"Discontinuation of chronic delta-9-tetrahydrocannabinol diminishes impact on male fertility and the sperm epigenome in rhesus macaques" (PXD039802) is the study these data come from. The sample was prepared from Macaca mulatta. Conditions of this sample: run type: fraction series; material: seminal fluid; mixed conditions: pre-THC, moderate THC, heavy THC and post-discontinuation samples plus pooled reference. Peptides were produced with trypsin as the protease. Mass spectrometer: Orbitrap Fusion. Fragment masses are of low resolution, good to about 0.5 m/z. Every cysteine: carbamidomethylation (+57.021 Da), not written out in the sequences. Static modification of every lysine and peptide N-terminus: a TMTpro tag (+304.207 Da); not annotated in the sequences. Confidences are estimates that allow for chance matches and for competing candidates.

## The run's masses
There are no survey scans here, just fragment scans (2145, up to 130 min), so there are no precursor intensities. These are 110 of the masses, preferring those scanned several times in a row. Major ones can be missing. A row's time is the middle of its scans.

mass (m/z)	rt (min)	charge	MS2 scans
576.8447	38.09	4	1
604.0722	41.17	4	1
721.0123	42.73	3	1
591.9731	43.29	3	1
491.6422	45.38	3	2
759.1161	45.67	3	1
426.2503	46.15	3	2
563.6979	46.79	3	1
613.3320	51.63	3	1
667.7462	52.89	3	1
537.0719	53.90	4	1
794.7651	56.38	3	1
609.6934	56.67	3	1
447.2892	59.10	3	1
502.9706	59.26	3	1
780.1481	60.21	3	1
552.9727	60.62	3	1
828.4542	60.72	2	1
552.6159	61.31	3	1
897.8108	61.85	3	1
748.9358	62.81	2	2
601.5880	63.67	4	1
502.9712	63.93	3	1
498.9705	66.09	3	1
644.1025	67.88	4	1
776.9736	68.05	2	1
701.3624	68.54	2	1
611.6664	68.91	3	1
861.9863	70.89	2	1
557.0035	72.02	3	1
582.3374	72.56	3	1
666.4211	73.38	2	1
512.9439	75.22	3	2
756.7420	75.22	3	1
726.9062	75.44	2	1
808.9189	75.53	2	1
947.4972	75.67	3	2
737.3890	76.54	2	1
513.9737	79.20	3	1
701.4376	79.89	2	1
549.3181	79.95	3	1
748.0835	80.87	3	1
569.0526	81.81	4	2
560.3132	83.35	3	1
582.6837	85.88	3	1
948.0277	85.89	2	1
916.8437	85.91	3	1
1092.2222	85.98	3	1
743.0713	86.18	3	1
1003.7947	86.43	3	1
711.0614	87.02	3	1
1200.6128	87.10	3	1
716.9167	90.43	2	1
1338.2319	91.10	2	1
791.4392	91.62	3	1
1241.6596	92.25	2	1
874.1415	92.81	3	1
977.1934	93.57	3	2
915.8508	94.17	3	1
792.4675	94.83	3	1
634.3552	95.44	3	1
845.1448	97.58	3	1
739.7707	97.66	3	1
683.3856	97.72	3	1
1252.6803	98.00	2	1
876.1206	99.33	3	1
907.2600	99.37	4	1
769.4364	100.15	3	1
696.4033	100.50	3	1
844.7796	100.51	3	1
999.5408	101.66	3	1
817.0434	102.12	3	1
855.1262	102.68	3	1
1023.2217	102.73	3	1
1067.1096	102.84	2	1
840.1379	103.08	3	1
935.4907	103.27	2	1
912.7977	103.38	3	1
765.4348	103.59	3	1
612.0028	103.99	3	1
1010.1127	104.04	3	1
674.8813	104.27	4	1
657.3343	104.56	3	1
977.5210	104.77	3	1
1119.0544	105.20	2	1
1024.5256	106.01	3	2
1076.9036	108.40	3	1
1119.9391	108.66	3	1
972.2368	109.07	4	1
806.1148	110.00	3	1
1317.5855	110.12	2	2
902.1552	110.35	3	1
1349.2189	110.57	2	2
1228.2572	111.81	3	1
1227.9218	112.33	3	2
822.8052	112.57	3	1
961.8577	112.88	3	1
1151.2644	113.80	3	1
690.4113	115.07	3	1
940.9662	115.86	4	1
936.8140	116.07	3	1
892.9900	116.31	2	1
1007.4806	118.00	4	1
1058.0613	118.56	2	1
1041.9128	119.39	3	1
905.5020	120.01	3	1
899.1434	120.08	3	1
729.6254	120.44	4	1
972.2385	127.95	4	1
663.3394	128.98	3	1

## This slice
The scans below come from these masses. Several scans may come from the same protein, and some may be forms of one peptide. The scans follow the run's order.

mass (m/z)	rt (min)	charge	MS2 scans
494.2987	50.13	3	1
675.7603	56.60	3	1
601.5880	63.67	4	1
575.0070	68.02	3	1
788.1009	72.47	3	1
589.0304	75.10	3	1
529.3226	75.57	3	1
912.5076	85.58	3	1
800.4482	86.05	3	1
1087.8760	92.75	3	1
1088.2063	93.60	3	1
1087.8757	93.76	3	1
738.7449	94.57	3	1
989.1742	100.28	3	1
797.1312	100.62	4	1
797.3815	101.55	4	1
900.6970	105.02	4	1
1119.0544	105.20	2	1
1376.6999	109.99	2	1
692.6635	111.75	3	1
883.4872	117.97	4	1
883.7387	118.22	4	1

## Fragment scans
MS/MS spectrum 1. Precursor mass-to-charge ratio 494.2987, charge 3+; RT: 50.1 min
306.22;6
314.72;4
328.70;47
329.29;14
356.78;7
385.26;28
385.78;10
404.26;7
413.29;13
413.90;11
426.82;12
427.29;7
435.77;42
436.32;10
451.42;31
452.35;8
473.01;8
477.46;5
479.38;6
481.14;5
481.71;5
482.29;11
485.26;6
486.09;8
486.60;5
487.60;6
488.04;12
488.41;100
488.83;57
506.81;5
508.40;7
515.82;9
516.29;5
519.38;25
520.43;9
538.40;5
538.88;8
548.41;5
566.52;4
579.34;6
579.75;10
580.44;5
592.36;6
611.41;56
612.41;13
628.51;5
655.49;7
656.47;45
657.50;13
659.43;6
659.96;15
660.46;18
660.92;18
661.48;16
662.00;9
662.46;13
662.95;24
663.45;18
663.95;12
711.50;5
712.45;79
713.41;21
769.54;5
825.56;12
Assigned peaks:
306.22,y2++
328.70,b3++
356.78,y3++
385.26,b4++
413.29,y4++
426.82,b5-H2O++
435.77,b5++
451.42,y1
452.35,y1 isotope
488.41,precursor-H2O+++
515.82,b6++
519.38,b2
520.43,b2 isotope
538.40,y6++
611.41,y2
612.41,y2 isotope
628.51,a3
656.47,b3
657.50,b3 isotope
712.45,y3
713.41,y3 isotope
769.54,b4
825.56,y4
Best hit: TLHLTCK
Posterior probability: 99%
From: Proteasome activator complex subunit 4 (PSME4, H9ET09)

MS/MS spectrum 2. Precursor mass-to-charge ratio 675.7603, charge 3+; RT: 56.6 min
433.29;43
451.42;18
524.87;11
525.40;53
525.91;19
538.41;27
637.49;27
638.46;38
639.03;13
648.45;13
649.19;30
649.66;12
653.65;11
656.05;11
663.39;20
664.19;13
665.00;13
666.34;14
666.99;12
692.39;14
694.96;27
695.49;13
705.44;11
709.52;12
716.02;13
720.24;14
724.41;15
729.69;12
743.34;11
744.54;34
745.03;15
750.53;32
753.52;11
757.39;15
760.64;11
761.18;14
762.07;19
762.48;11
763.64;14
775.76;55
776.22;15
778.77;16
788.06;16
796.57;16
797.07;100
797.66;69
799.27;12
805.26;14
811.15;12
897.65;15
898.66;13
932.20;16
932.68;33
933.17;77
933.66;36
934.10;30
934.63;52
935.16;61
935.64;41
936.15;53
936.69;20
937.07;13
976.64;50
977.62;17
Assigned peaks:
433.29,b1
451.42,y1
525.40,b4++
538.41,y2
637.49,y3
638.46,b6++
694.96,b7++
744.54,b8++
750.53,y4
788.06,b9++ or y9-H2O++
797.07,y9++
976.64,y6
977.62,y6 isotope
Best hit: QPSKPEIVSK
Posterior probability: 80%
From: CD166 antigen (ALCAM, F7E9U2), if the peptide is right

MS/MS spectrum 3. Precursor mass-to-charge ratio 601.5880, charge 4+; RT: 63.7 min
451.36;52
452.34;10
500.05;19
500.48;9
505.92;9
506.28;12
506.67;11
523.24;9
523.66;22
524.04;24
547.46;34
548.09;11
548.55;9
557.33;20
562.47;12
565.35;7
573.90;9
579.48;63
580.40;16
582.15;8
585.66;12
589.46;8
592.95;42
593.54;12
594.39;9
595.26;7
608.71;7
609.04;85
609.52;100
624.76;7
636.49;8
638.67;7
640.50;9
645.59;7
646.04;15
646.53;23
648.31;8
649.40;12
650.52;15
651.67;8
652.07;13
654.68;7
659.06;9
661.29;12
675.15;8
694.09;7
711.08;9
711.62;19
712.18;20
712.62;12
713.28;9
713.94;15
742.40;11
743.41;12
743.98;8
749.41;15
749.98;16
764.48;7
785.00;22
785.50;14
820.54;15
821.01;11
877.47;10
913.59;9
Assigned peaks:
451.36,y1
452.34,y1 isotope
547.46,b2-H2O
565.35,b2
579.48,y2
580.40,y2 isotope
650.52,y3
651.67,y3 isotope
713.94,b6++
764.48,y4
785.00,b8++
820.54,b9++
Best hit: MEWNKEAAANAQK
Posterior probability: 99%
From: Cysteine rich secretory protein 3 (CRISP3, F7FY55)

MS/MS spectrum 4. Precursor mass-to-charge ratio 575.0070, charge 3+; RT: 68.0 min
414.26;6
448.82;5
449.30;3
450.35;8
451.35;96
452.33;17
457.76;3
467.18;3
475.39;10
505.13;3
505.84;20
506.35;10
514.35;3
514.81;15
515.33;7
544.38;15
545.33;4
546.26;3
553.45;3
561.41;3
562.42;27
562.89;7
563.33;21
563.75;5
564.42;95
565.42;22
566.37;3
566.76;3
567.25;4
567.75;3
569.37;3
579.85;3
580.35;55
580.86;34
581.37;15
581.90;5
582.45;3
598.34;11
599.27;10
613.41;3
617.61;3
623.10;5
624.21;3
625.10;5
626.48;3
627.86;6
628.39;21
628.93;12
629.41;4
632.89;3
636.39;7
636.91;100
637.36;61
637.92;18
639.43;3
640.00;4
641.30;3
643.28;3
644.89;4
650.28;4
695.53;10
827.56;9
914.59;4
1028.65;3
Assigned peaks:
414.26,b6++
451.35,y1
452.33,y1 isotope
475.39,b2
505.84,b8-H2O++
514.81,b8++
544.38,b3-H2O
545.33,b3-H2O isotope
562.42,b3
564.42,y2
565.42,y2 isotope
580.35,b9++
625.10,y9++
636.91,b10++
695.53,y3
827.56,b6
914.59,b7
1028.65,b8
Best hit: AVSPPASNMLK
Posterior probability: 99%
From: Cysteine rich secretory protein 3 (CRISP3, F7FY55)

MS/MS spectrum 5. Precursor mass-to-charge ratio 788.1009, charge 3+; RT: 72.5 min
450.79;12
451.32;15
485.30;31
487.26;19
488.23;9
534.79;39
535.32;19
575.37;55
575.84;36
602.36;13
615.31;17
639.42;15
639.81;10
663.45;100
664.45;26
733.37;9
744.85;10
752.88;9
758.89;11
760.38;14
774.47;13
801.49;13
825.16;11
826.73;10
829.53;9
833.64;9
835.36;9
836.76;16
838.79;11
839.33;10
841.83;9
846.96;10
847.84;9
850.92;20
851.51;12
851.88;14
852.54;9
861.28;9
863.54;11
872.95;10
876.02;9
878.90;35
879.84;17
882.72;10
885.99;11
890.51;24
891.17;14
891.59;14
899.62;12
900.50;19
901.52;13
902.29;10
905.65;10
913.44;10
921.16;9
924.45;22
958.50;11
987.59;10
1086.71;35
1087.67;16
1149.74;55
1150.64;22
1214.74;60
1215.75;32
Assigned peaks: no assignments
Best hit: no confident match

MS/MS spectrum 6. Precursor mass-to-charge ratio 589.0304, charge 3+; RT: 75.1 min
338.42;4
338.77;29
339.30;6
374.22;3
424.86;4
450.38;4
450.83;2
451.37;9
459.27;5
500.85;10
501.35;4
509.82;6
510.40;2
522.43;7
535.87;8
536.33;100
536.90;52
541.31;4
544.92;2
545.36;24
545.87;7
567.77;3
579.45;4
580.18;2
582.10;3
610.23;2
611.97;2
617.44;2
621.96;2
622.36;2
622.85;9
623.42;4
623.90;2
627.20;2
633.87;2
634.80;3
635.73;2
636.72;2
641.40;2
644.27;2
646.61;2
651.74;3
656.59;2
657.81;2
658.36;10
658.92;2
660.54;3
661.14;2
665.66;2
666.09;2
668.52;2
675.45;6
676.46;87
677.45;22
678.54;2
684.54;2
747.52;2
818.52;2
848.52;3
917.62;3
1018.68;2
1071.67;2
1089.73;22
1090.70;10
Assigned peaks:
338.77,y3++
424.86,y5++
451.37,y1
500.85,b7-H2O++
509.82,b7++
536.33,b8-H2O++
545.36,b8++
579.45,y2
658.36,b10++ or y3-H2O
660.54,b3
676.46,y3
677.45,y3 isotope
747.52,y4
818.52,b5
848.52,y5
917.62,b6
1018.68,b7
1089.73,b8
1090.70,b8 isotope
Best hit: ELLGTVTAPQK
Posterior probability: 99%
From: Serpin family F member 1 (SERPINF1, F6ZGR2)

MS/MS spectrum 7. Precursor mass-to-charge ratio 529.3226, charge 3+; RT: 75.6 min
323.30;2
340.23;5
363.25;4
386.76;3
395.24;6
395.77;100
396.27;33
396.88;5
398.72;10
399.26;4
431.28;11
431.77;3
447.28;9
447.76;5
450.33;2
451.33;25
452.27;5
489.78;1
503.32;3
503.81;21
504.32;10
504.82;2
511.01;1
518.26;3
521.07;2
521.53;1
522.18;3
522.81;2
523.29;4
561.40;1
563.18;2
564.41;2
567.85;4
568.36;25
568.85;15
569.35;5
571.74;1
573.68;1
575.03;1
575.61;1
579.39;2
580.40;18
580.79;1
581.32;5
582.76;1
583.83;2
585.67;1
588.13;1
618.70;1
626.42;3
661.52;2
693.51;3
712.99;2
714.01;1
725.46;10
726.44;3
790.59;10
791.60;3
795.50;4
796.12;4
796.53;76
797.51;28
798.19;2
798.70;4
Assigned peaks:
363.25,b4++
395.77,y4++
398.72,b5++
431.28,y5++
447.28,b6++
451.33,y1
452.27,y1 isotope
503.81,b7++
568.36,b8++
580.40,y2
626.42,b3
693.51,y3
725.46,b4
726.44,b4 isotope
790.59,y4
791.60,y4 isotope
796.53,b5
797.51,b5 isotope
Best hit: SSFVAPLEK
Posterior probability: 99%
From: Serpin family F member 1 (SERPINF1, F6ZGR2)

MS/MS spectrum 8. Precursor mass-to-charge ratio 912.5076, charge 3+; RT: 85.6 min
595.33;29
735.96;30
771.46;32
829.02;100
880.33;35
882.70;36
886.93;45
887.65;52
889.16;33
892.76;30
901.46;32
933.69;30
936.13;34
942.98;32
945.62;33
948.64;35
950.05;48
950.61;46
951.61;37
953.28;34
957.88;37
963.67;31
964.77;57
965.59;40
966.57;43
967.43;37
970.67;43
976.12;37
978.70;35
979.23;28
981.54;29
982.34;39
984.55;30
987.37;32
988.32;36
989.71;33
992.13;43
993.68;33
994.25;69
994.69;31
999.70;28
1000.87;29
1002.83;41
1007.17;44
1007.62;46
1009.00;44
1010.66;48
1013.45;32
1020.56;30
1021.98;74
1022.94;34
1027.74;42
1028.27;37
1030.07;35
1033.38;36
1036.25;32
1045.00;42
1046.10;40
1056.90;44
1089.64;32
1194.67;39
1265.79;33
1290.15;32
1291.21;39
Assigned peaks:
595.33,y3
735.96,b11++
771.46,b12++
829.02,b13++
950.05,b15++
966.57,y6
978.70,y15++
1007.17,y16++ or b16++
1056.90,y17++
1194.67,y8
1265.79,y9
Best hit: GYVVGQALQLHADIENQSGK
Posterior probability: 99%
From: Arrestin domain-containing protein 1 (ARRDC1, H9ZFD9)

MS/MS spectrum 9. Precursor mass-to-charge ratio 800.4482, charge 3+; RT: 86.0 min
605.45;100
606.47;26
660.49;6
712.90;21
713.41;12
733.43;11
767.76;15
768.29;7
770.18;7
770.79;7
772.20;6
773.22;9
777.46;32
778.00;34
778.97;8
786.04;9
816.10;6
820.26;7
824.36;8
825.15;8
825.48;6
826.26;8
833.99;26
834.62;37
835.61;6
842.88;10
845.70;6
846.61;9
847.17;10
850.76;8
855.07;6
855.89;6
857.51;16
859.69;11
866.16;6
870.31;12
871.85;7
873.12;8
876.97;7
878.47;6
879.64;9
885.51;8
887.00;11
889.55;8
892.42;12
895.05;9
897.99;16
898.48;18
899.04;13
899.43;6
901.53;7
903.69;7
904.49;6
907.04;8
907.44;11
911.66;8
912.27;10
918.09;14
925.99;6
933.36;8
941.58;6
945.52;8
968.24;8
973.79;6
Assigned peaks:
605.45,y3
606.47,y3 isotope
712.90,b9++
733.43,y4
777.46,b10++
833.99,b11++
846.61,y5
897.99,b12++
Best hit: LQTQQMYNLELQPGK
Posterior probability: 90%
From: Beta-mannosidase (MANBA, A0A1D5QDB9)

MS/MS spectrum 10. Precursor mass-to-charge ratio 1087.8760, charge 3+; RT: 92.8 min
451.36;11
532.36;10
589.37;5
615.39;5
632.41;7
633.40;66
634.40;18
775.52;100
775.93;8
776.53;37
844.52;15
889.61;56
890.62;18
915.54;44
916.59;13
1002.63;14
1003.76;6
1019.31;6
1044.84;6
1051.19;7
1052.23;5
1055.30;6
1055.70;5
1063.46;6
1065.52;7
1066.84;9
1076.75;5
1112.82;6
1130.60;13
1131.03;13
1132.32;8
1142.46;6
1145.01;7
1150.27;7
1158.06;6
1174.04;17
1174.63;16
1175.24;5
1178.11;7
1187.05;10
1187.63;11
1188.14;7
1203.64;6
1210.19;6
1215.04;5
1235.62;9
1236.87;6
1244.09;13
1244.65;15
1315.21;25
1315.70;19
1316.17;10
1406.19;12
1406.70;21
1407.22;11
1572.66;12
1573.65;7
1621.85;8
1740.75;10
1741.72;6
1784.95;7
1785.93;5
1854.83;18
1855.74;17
Assigned peaks:
451.36,y1
532.36,b2
615.39,b3-H2O
633.40,b3
634.40,b3 isotope
775.52,y4
844.52,b5
889.61,y5
890.62,y5 isotope
915.54,b6
916.59,b6 isotope
1002.63,y6
1003.76,y6 isotope
1130.60,b17++
1174.04,y17++
1178.11,b18-H2O++
1187.05,b18++
1244.09,b19++
1315.21,y20++
1406.19,b22++
1621.85,b12
1784.95,b13
1785.93,b13 isotope
Best hit: NLTPNAPNM[Oxidation]CGMYCSDLLNPNLK
Posterior probability: 65%
Other contenders: NLTPNAPNMCGM[Oxidation]YCSDLLNPNLK (confidence 35%)
From: Sperm acrosome membrane-associated protein 3 (EGK_08386, G7NGU9)

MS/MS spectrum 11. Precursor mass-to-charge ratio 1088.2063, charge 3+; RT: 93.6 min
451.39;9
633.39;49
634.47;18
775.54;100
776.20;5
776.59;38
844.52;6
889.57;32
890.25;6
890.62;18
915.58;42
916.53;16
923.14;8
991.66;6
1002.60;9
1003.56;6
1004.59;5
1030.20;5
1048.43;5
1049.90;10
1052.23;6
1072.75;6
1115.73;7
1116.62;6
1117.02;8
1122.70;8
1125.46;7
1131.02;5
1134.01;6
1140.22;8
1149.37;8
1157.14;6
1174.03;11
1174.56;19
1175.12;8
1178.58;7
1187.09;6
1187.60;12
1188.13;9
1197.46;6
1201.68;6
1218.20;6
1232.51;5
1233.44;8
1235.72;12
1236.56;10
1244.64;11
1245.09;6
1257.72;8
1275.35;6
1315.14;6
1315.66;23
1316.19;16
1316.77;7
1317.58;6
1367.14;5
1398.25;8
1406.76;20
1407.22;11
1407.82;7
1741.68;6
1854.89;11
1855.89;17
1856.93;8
Assigned peaks:
451.39,y1
633.39,b3
634.47,b3 isotope
775.54,y4
844.52,b5
889.57,y5
915.58,b6
916.53,b6 isotope
923.14,y13++
1002.60,y6
1003.56,y6 isotope
1115.73,y7
1116.62,y7 isotope
1117.02,y16-H2O++
1131.02,b17++
1174.56,y17++
1178.58,b18-H2O++
1187.60,b18++
1235.72,b19-H2O++
1244.64,b19++
1315.66,y20++
1406.76,b22++
Best hit: NLTPNAPN[Deamidated]MCGM[Oxidation]YCSDLLNPNLK
Posterior probability: 35%
Other contenders: NLTPN[Deamidated]APNMCGM[Oxidation]YCSDLLNPNLK (confidence 10%); N[Deamidated]LTPNAPNMCGM[Oxidation]YCSDLLNPNLK (confidence 5%); NLTPNAPNMCGM[Oxidation]YCSDLLN[Deamidated]PNLK (confidence 5%)
From: Sperm acrosome membrane-associated protein 3 (EGK_08386, G7NGU9), if the peptide is right

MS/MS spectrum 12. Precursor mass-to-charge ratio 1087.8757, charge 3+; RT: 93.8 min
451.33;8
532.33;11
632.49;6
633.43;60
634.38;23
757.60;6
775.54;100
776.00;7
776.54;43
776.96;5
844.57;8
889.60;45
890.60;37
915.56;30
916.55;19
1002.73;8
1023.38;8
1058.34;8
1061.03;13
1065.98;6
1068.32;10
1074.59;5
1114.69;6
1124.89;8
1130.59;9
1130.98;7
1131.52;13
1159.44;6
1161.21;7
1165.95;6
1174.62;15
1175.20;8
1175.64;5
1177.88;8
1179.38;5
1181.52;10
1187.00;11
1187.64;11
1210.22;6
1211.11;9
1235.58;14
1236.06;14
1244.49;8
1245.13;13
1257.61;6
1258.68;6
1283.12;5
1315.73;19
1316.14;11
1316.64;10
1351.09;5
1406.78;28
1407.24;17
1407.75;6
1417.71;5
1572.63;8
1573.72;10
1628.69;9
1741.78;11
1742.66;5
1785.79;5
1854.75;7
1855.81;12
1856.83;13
Assigned peaks:
451.33,y1
532.33,b2
633.43,b3
634.38,b3 isotope
757.60,y4-H2O
775.54,y4
844.57,b5
889.60,y5
915.56,b6
916.55,b6 isotope
1002.73,y6
1068.32,y15++
1130.59,b17++
1187.00,b18++
1417.71,b10
Best hit: NLTPNAPNMCGM[Oxidation]YCSDLLNPNLK
Posterior probability: 90%
Other contenders: NLTPNAPNM[Oxidation]CGMYCSDLLNPNLK (confidence 10%)
From: Sperm acrosome membrane-associated protein 3 (EGK_08386, G7NGU9)

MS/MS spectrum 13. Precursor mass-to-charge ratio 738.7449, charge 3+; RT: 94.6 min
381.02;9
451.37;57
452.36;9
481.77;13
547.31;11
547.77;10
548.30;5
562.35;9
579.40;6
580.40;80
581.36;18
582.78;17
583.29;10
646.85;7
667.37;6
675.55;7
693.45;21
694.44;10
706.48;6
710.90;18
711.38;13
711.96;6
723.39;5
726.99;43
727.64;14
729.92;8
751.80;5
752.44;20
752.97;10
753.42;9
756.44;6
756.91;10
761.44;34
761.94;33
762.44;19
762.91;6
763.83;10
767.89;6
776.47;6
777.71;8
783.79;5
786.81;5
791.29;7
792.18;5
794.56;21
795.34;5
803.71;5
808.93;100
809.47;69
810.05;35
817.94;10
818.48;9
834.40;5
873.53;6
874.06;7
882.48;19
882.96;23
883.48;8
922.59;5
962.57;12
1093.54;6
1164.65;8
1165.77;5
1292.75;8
Assigned peaks:
451.37,y1
452.36,y1 isotope
481.77,b7++
547.31,b8++
562.35,y2-H2O
580.40,y2
581.36,y2 isotope
582.78,b9++
646.85,b10++
667.37,y9-H2O++
675.55,y3-H2O
693.45,y3
694.44,y3 isotope
706.48,a5
710.90,b11++
752.44,b12-H2O++
761.44,b12++
776.47,y4-H2O
794.56,y4
808.93,b13-H2O++
817.94,b13++
873.53,b14-H2O++
882.48,b14++ or y13-H2O++
922.59,y5
962.57,b7
1093.54,b8
1164.65,b9
1165.77,b9 isotope
1292.75,b10
Best hit: AGGPFEVMAQQTLEK
Posterior probability: 99%
From: Sialate O-acetylesterase (EGK_07044, G7NCV8)

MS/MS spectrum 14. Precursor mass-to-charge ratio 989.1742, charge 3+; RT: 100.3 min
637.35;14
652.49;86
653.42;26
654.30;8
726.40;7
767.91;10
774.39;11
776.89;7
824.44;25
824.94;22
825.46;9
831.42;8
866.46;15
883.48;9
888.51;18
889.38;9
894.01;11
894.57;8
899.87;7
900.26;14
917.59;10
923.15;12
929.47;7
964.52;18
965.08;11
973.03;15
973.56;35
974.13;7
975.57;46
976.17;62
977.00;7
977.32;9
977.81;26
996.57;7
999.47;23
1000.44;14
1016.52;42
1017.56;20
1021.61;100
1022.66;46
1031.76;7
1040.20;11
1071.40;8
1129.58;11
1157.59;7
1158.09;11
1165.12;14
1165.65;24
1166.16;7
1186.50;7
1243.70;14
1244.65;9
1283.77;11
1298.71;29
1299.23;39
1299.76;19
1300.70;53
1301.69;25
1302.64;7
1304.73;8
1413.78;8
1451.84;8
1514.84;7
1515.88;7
Assigned peaks: no assignments
Best hit: no peptide assigned

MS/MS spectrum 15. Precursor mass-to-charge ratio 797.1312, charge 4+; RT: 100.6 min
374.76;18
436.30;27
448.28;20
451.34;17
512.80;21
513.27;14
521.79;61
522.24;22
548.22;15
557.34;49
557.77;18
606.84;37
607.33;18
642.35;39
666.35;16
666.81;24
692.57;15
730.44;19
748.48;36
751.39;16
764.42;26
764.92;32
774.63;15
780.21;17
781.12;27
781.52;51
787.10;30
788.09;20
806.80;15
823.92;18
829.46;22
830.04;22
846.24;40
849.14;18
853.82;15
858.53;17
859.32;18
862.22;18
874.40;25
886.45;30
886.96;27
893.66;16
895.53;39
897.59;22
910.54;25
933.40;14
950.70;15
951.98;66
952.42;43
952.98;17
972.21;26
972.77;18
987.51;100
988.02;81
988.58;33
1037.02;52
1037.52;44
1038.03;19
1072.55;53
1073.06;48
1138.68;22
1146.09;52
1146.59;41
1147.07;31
Assigned peaks:
436.30,b1
522.24,y4
666.35,y6
692.57,y12++
730.44,b4-H2O
748.48,b4
886.45,y15++
895.53,b5
910.54,y8
950.70,b14-H2O++
951.98,y16++
987.51,y17++
1037.02,y18++
1072.55,y19++
1138.68,b17++
1146.09,y20++
Best hit: MPNTFM[Oxidation]AVAMDLCDRDSPFGSIHPR
Posterior probability: 99%
From: Sialate O-acetylesterase (EGK_07044, G7NCV8)

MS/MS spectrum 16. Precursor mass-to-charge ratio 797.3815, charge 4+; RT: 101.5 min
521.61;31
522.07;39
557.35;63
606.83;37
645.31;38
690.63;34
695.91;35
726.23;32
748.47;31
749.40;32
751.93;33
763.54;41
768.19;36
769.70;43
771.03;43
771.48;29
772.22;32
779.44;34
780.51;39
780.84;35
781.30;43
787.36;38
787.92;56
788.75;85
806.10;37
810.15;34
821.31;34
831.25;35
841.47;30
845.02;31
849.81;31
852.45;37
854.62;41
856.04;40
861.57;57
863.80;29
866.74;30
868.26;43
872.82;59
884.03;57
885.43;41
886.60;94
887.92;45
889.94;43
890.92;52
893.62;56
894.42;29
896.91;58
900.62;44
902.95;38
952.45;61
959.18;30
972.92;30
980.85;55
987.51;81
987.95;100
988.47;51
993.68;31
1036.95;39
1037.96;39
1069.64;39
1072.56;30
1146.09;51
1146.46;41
Assigned peaks:
748.47,b4
886.60,y15++
959.18,b14++
987.51,y17++
1036.95,y18++
1072.56,y19++
1146.09,y20++
Best hit: MPNTFM[Oxidation]AVAMDLCDRDSPFGSIHPR with an M+1 precursor
Posterior probability: 45%
From: Sialate O-acetylesterase (EGK_07044, G7NCV8), if the peptide is right

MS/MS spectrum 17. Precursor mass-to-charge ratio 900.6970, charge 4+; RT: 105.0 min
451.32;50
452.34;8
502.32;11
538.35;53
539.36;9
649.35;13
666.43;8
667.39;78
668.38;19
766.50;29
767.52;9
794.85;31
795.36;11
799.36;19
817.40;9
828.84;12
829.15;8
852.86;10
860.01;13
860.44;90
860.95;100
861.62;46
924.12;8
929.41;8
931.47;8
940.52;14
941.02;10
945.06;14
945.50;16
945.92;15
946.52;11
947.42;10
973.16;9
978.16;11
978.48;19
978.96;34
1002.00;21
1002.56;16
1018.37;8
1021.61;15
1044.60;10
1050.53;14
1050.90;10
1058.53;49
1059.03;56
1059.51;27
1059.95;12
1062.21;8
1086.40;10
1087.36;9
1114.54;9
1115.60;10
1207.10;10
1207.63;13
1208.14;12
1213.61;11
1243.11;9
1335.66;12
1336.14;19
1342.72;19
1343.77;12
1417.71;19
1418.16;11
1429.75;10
Assigned peaks: no assignments
Best hit: unknown

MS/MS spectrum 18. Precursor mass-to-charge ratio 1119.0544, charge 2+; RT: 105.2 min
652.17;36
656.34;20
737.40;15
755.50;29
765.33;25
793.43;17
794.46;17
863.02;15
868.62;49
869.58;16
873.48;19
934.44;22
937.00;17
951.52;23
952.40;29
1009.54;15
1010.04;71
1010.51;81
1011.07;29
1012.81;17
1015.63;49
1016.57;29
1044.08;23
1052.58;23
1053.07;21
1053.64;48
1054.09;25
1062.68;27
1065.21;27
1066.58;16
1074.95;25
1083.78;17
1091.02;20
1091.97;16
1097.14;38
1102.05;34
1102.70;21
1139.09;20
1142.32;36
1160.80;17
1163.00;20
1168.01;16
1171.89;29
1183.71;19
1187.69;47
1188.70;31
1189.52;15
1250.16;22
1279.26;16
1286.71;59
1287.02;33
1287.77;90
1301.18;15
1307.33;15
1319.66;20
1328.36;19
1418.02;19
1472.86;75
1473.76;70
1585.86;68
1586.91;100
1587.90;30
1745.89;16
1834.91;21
Assigned peaks:
652.17,y6
656.34,b3
737.40,b4-H2O
755.50,b4
765.33,y7
868.62,b5
869.58,b5 isotope
873.48,b12++
934.44,y8-NH3
951.52,y8
1009.54,b15++
1015.63,b6
1016.57,b6 isotope
1053.07,b16++
1187.69,b8
1188.70,b8 isotope
1286.71,b9
1472.86,b10
1473.76,b10 isotope
1585.86,b11
1745.89,b12
Best hit: VHDVLFGDVWLCSGQSN
Posterior probability: 99%
From: Sialate O-acetylesterase (EGK_07044, G7NCV8)

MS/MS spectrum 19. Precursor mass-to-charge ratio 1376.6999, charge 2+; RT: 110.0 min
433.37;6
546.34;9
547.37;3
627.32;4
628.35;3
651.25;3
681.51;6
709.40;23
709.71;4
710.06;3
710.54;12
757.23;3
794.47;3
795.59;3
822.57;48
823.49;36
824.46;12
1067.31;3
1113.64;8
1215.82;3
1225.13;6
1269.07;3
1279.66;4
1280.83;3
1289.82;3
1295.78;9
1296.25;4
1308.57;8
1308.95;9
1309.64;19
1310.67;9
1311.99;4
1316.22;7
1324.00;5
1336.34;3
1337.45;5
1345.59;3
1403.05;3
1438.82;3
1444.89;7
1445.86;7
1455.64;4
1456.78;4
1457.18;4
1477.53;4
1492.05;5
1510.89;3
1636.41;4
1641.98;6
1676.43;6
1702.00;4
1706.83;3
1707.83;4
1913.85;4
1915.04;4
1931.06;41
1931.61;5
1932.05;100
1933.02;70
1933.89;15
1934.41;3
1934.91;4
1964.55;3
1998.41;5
Assigned peaks:
433.37,b1
546.34,b2
547.37,b2 isotope
627.32,y4
681.51,a3
709.40,b3
794.47,a4
822.57,b4
1279.66,b8-H2O
1308.95,y11
1438.82,y12-NH3
1444.89,b9
1445.86,b9 isotope
1455.64,y12
1456.78,y12 isotope
1913.85,y16-NH3
1915.04,y16-NH3 isotope
1931.06,y16
Best hit: QLYIPQSYFPVGTVVEYECR
Posterior probability: 90%
From: Complement decay-accelerating factor (CD55, A0A1D5QPW5)

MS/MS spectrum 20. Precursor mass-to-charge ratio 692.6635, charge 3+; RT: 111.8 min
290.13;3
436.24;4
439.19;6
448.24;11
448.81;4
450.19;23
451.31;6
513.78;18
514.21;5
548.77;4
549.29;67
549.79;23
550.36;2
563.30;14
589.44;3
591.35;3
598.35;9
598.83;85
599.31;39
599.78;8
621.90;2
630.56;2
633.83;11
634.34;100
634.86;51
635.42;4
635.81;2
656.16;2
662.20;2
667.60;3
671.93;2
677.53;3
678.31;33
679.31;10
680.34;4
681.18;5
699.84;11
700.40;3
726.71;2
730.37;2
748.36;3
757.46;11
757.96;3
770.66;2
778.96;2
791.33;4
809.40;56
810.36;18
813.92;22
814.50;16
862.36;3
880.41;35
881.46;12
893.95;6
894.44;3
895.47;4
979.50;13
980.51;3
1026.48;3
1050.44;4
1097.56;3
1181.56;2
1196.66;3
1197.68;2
Against scan 15, this peptide measures about 1109.53 Da lighter. Shared peaks include scan 15's b1 and b5. Moved by the same mass, divided by the ion's charge: that scan's y20++ to 591.35 (y10++ here).
Assigned peaks:
290.13,y2
436.24,b1
448.24,b5++
450.19,y3
451.31,y3 isotope
513.78,b6++
549.29,b7++
563.30,y4
591.35,y10++
598.83,b8++
634.34,b9++
678.31,y5
679.31,y5 isotope
699.84,b10++
757.46,b11++
791.33,y6-H2O
809.40,y6
810.36,y6 isotope
813.92,b12++
862.36,y7-H2O
880.41,y7
881.46,y7 isotope
893.95,b13++
895.47,b5
979.50,y8
980.51,y8 isotope
1026.48,b6
1050.44,y9
1097.56,b7
1181.56,y10
1196.66,b8
1197.68,b8 isotope
Best hit: MPNTFMAVAMDLCDR
Posterior probability: 99%
From: Sialate O-acetylesterase (EGK_07044, G7NCV8)

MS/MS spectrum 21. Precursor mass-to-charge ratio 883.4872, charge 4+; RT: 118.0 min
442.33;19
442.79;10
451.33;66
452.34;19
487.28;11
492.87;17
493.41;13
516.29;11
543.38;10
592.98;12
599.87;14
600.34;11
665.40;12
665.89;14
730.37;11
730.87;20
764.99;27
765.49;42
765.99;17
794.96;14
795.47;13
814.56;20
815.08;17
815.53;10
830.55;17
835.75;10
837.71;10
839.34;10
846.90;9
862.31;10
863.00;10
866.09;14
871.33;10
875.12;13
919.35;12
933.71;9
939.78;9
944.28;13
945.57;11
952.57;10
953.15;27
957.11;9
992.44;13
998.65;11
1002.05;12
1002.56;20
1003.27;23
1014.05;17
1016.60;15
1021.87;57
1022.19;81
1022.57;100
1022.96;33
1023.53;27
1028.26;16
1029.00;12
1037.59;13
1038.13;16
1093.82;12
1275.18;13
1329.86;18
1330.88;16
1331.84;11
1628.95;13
Assigned peaks:
442.33,y2++
451.33,y1
452.34,y1 isotope
492.87,y3++
592.98,y5++
730.37,y7++
764.99,b11++
794.96,y8++
814.56,b12++
839.34,y16+++
998.65,b6-H2O
1002.05,y11++
1016.60,b6
1037.59,y12++
1329.86,b9
1330.88,b9 isotope
Best hit: LQLEDLSLIQAVEWECDEATKK
Posterior probability: 99%
From: Semaphorin-5A (SEMA5A, F6TR62)

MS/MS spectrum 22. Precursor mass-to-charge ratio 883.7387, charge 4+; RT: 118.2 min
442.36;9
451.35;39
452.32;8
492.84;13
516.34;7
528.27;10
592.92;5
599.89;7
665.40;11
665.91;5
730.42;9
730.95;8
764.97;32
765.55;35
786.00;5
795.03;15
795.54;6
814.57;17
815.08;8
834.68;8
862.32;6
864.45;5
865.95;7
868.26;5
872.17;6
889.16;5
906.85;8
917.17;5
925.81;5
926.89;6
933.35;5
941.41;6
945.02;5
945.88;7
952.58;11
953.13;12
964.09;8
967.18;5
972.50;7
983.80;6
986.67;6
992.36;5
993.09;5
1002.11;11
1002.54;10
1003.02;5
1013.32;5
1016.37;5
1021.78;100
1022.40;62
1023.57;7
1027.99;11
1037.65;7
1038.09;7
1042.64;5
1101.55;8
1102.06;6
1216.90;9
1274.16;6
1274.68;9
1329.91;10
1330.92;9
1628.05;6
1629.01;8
Assigned peaks:
442.36,y2++
451.35,y1
452.32,y1 isotope
492.84,y3++
528.27,b2-H2O or y4++
592.92,y5++
665.40,b9++
730.42,y7++
764.97,b11++
795.03,y8++
814.57,b12++
952.58,y10++ or y19-H2O+++
1002.11,y11++
1216.90,b8
1274.16,b19++
1329.91,b9
1330.92,b9 isotope
1628.05,b12
1629.01,b12 isotope
Best hit: LQLEDLSLIQAVEWECDEATKK with an M+1 precursor
Posterior probability: 85%
From: Semaphorin-5A (SEMA5A, F6TR62)

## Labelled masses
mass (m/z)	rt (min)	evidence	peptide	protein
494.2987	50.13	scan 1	TLHLTCK	PSME4
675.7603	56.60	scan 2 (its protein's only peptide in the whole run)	QPSKPEIVSK (uncertain)	ALCAM, if the peptide is right (rests on one peptide)
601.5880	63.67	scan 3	MEWNKEAAANAQK	CRISP3
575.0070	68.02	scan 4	AVSPPASNMLK	CRISP3
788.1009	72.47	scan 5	no label	-
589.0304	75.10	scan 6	ELLGTVTAPQK	SERPINF1
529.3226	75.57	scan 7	SSFVAPLEK	SERPINF1
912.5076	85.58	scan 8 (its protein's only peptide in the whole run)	GYVVGQALQLHADIENQSGK	ARRDC1 (rests on one peptide)
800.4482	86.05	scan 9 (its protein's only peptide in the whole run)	LQTQQMYNLELQPGK	MANBA (rests on one peptide)
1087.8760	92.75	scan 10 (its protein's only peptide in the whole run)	NLTPNAPNM[Oxidation]CGMYCSDLLNPNLK (site uncertain)	Sperm acrosome membrane-associated protein 3 (G7NGU9) (rests on one peptide)
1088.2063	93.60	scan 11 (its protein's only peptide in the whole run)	NLTPNAPN[Deamidated]MCGM[Oxidation]YCSDLLNPNLK (only a guess)	Sperm acrosome membrane-associated protein 3 (G7NGU9), if the peptide is right (rests on one peptide)
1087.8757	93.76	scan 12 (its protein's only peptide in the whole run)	NLTPNAPNMCGM[Oxidation]YCSDLLNPNLK (site uncertain)	Sperm acrosome membrane-associated protein 3 (G7NGU9) (rests on one peptide)
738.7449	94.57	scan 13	AGGPFEVMAQQTLEK	Sialate O-acetylesterase (G7NCV8)
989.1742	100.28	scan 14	no label	-
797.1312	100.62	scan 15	MPNTFM[Oxidation]AVAMDLCDRDSPFGSIHPR	Sialate O-acetylesterase (G7NCV8)
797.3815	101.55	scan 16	MPNTFM[Oxidation]AVAMDLCDRDSPFGSIHPR with an M+1 precursor (only a guess)	Sialate O-acetylesterase (G7NCV8), if the peptide is right
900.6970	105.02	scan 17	no label	-
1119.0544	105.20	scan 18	VHDVLFGDVWLCSGQSN	Sialate O-acetylesterase (G7NCV8)
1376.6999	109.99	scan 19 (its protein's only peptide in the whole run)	QLYIPQSYFPVGTVVEYECR	CD55 (rests on one peptide)
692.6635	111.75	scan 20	MPNTFMAVAMDLCDR	Sialate O-acetylesterase (G7NCV8)
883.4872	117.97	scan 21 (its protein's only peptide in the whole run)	LQLEDLSLIQAVEWECDEATKK	SEMA5A (rests on one peptide)
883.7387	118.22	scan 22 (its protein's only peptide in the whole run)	LQLEDLSLIQAVEWECDEATKK with an M+1 precursor	SEMA5A (rests on one peptide)

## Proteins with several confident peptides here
- Scans 3 and 4: 2 peptides of Cysteine rich secretory protein 3 (CRISP3, F7FY55). These scans cover residues 102-125 of its 295 residues.
- Scans 6 and 7: 2 peptides of Serpin family F member 1 (SERPINF1, F6ZGR2). These scans cover residues 124-134 and 152-160 of its 418 residues.
- Scans 13, 15, 18 and 20: 4 peptides of Sialate O-acetylesterase (EGK_07044, G7NCV8). These scans cover residues 143-157, 164-180 and 407-431 of its 575 residues. Scan 16 may belong here too.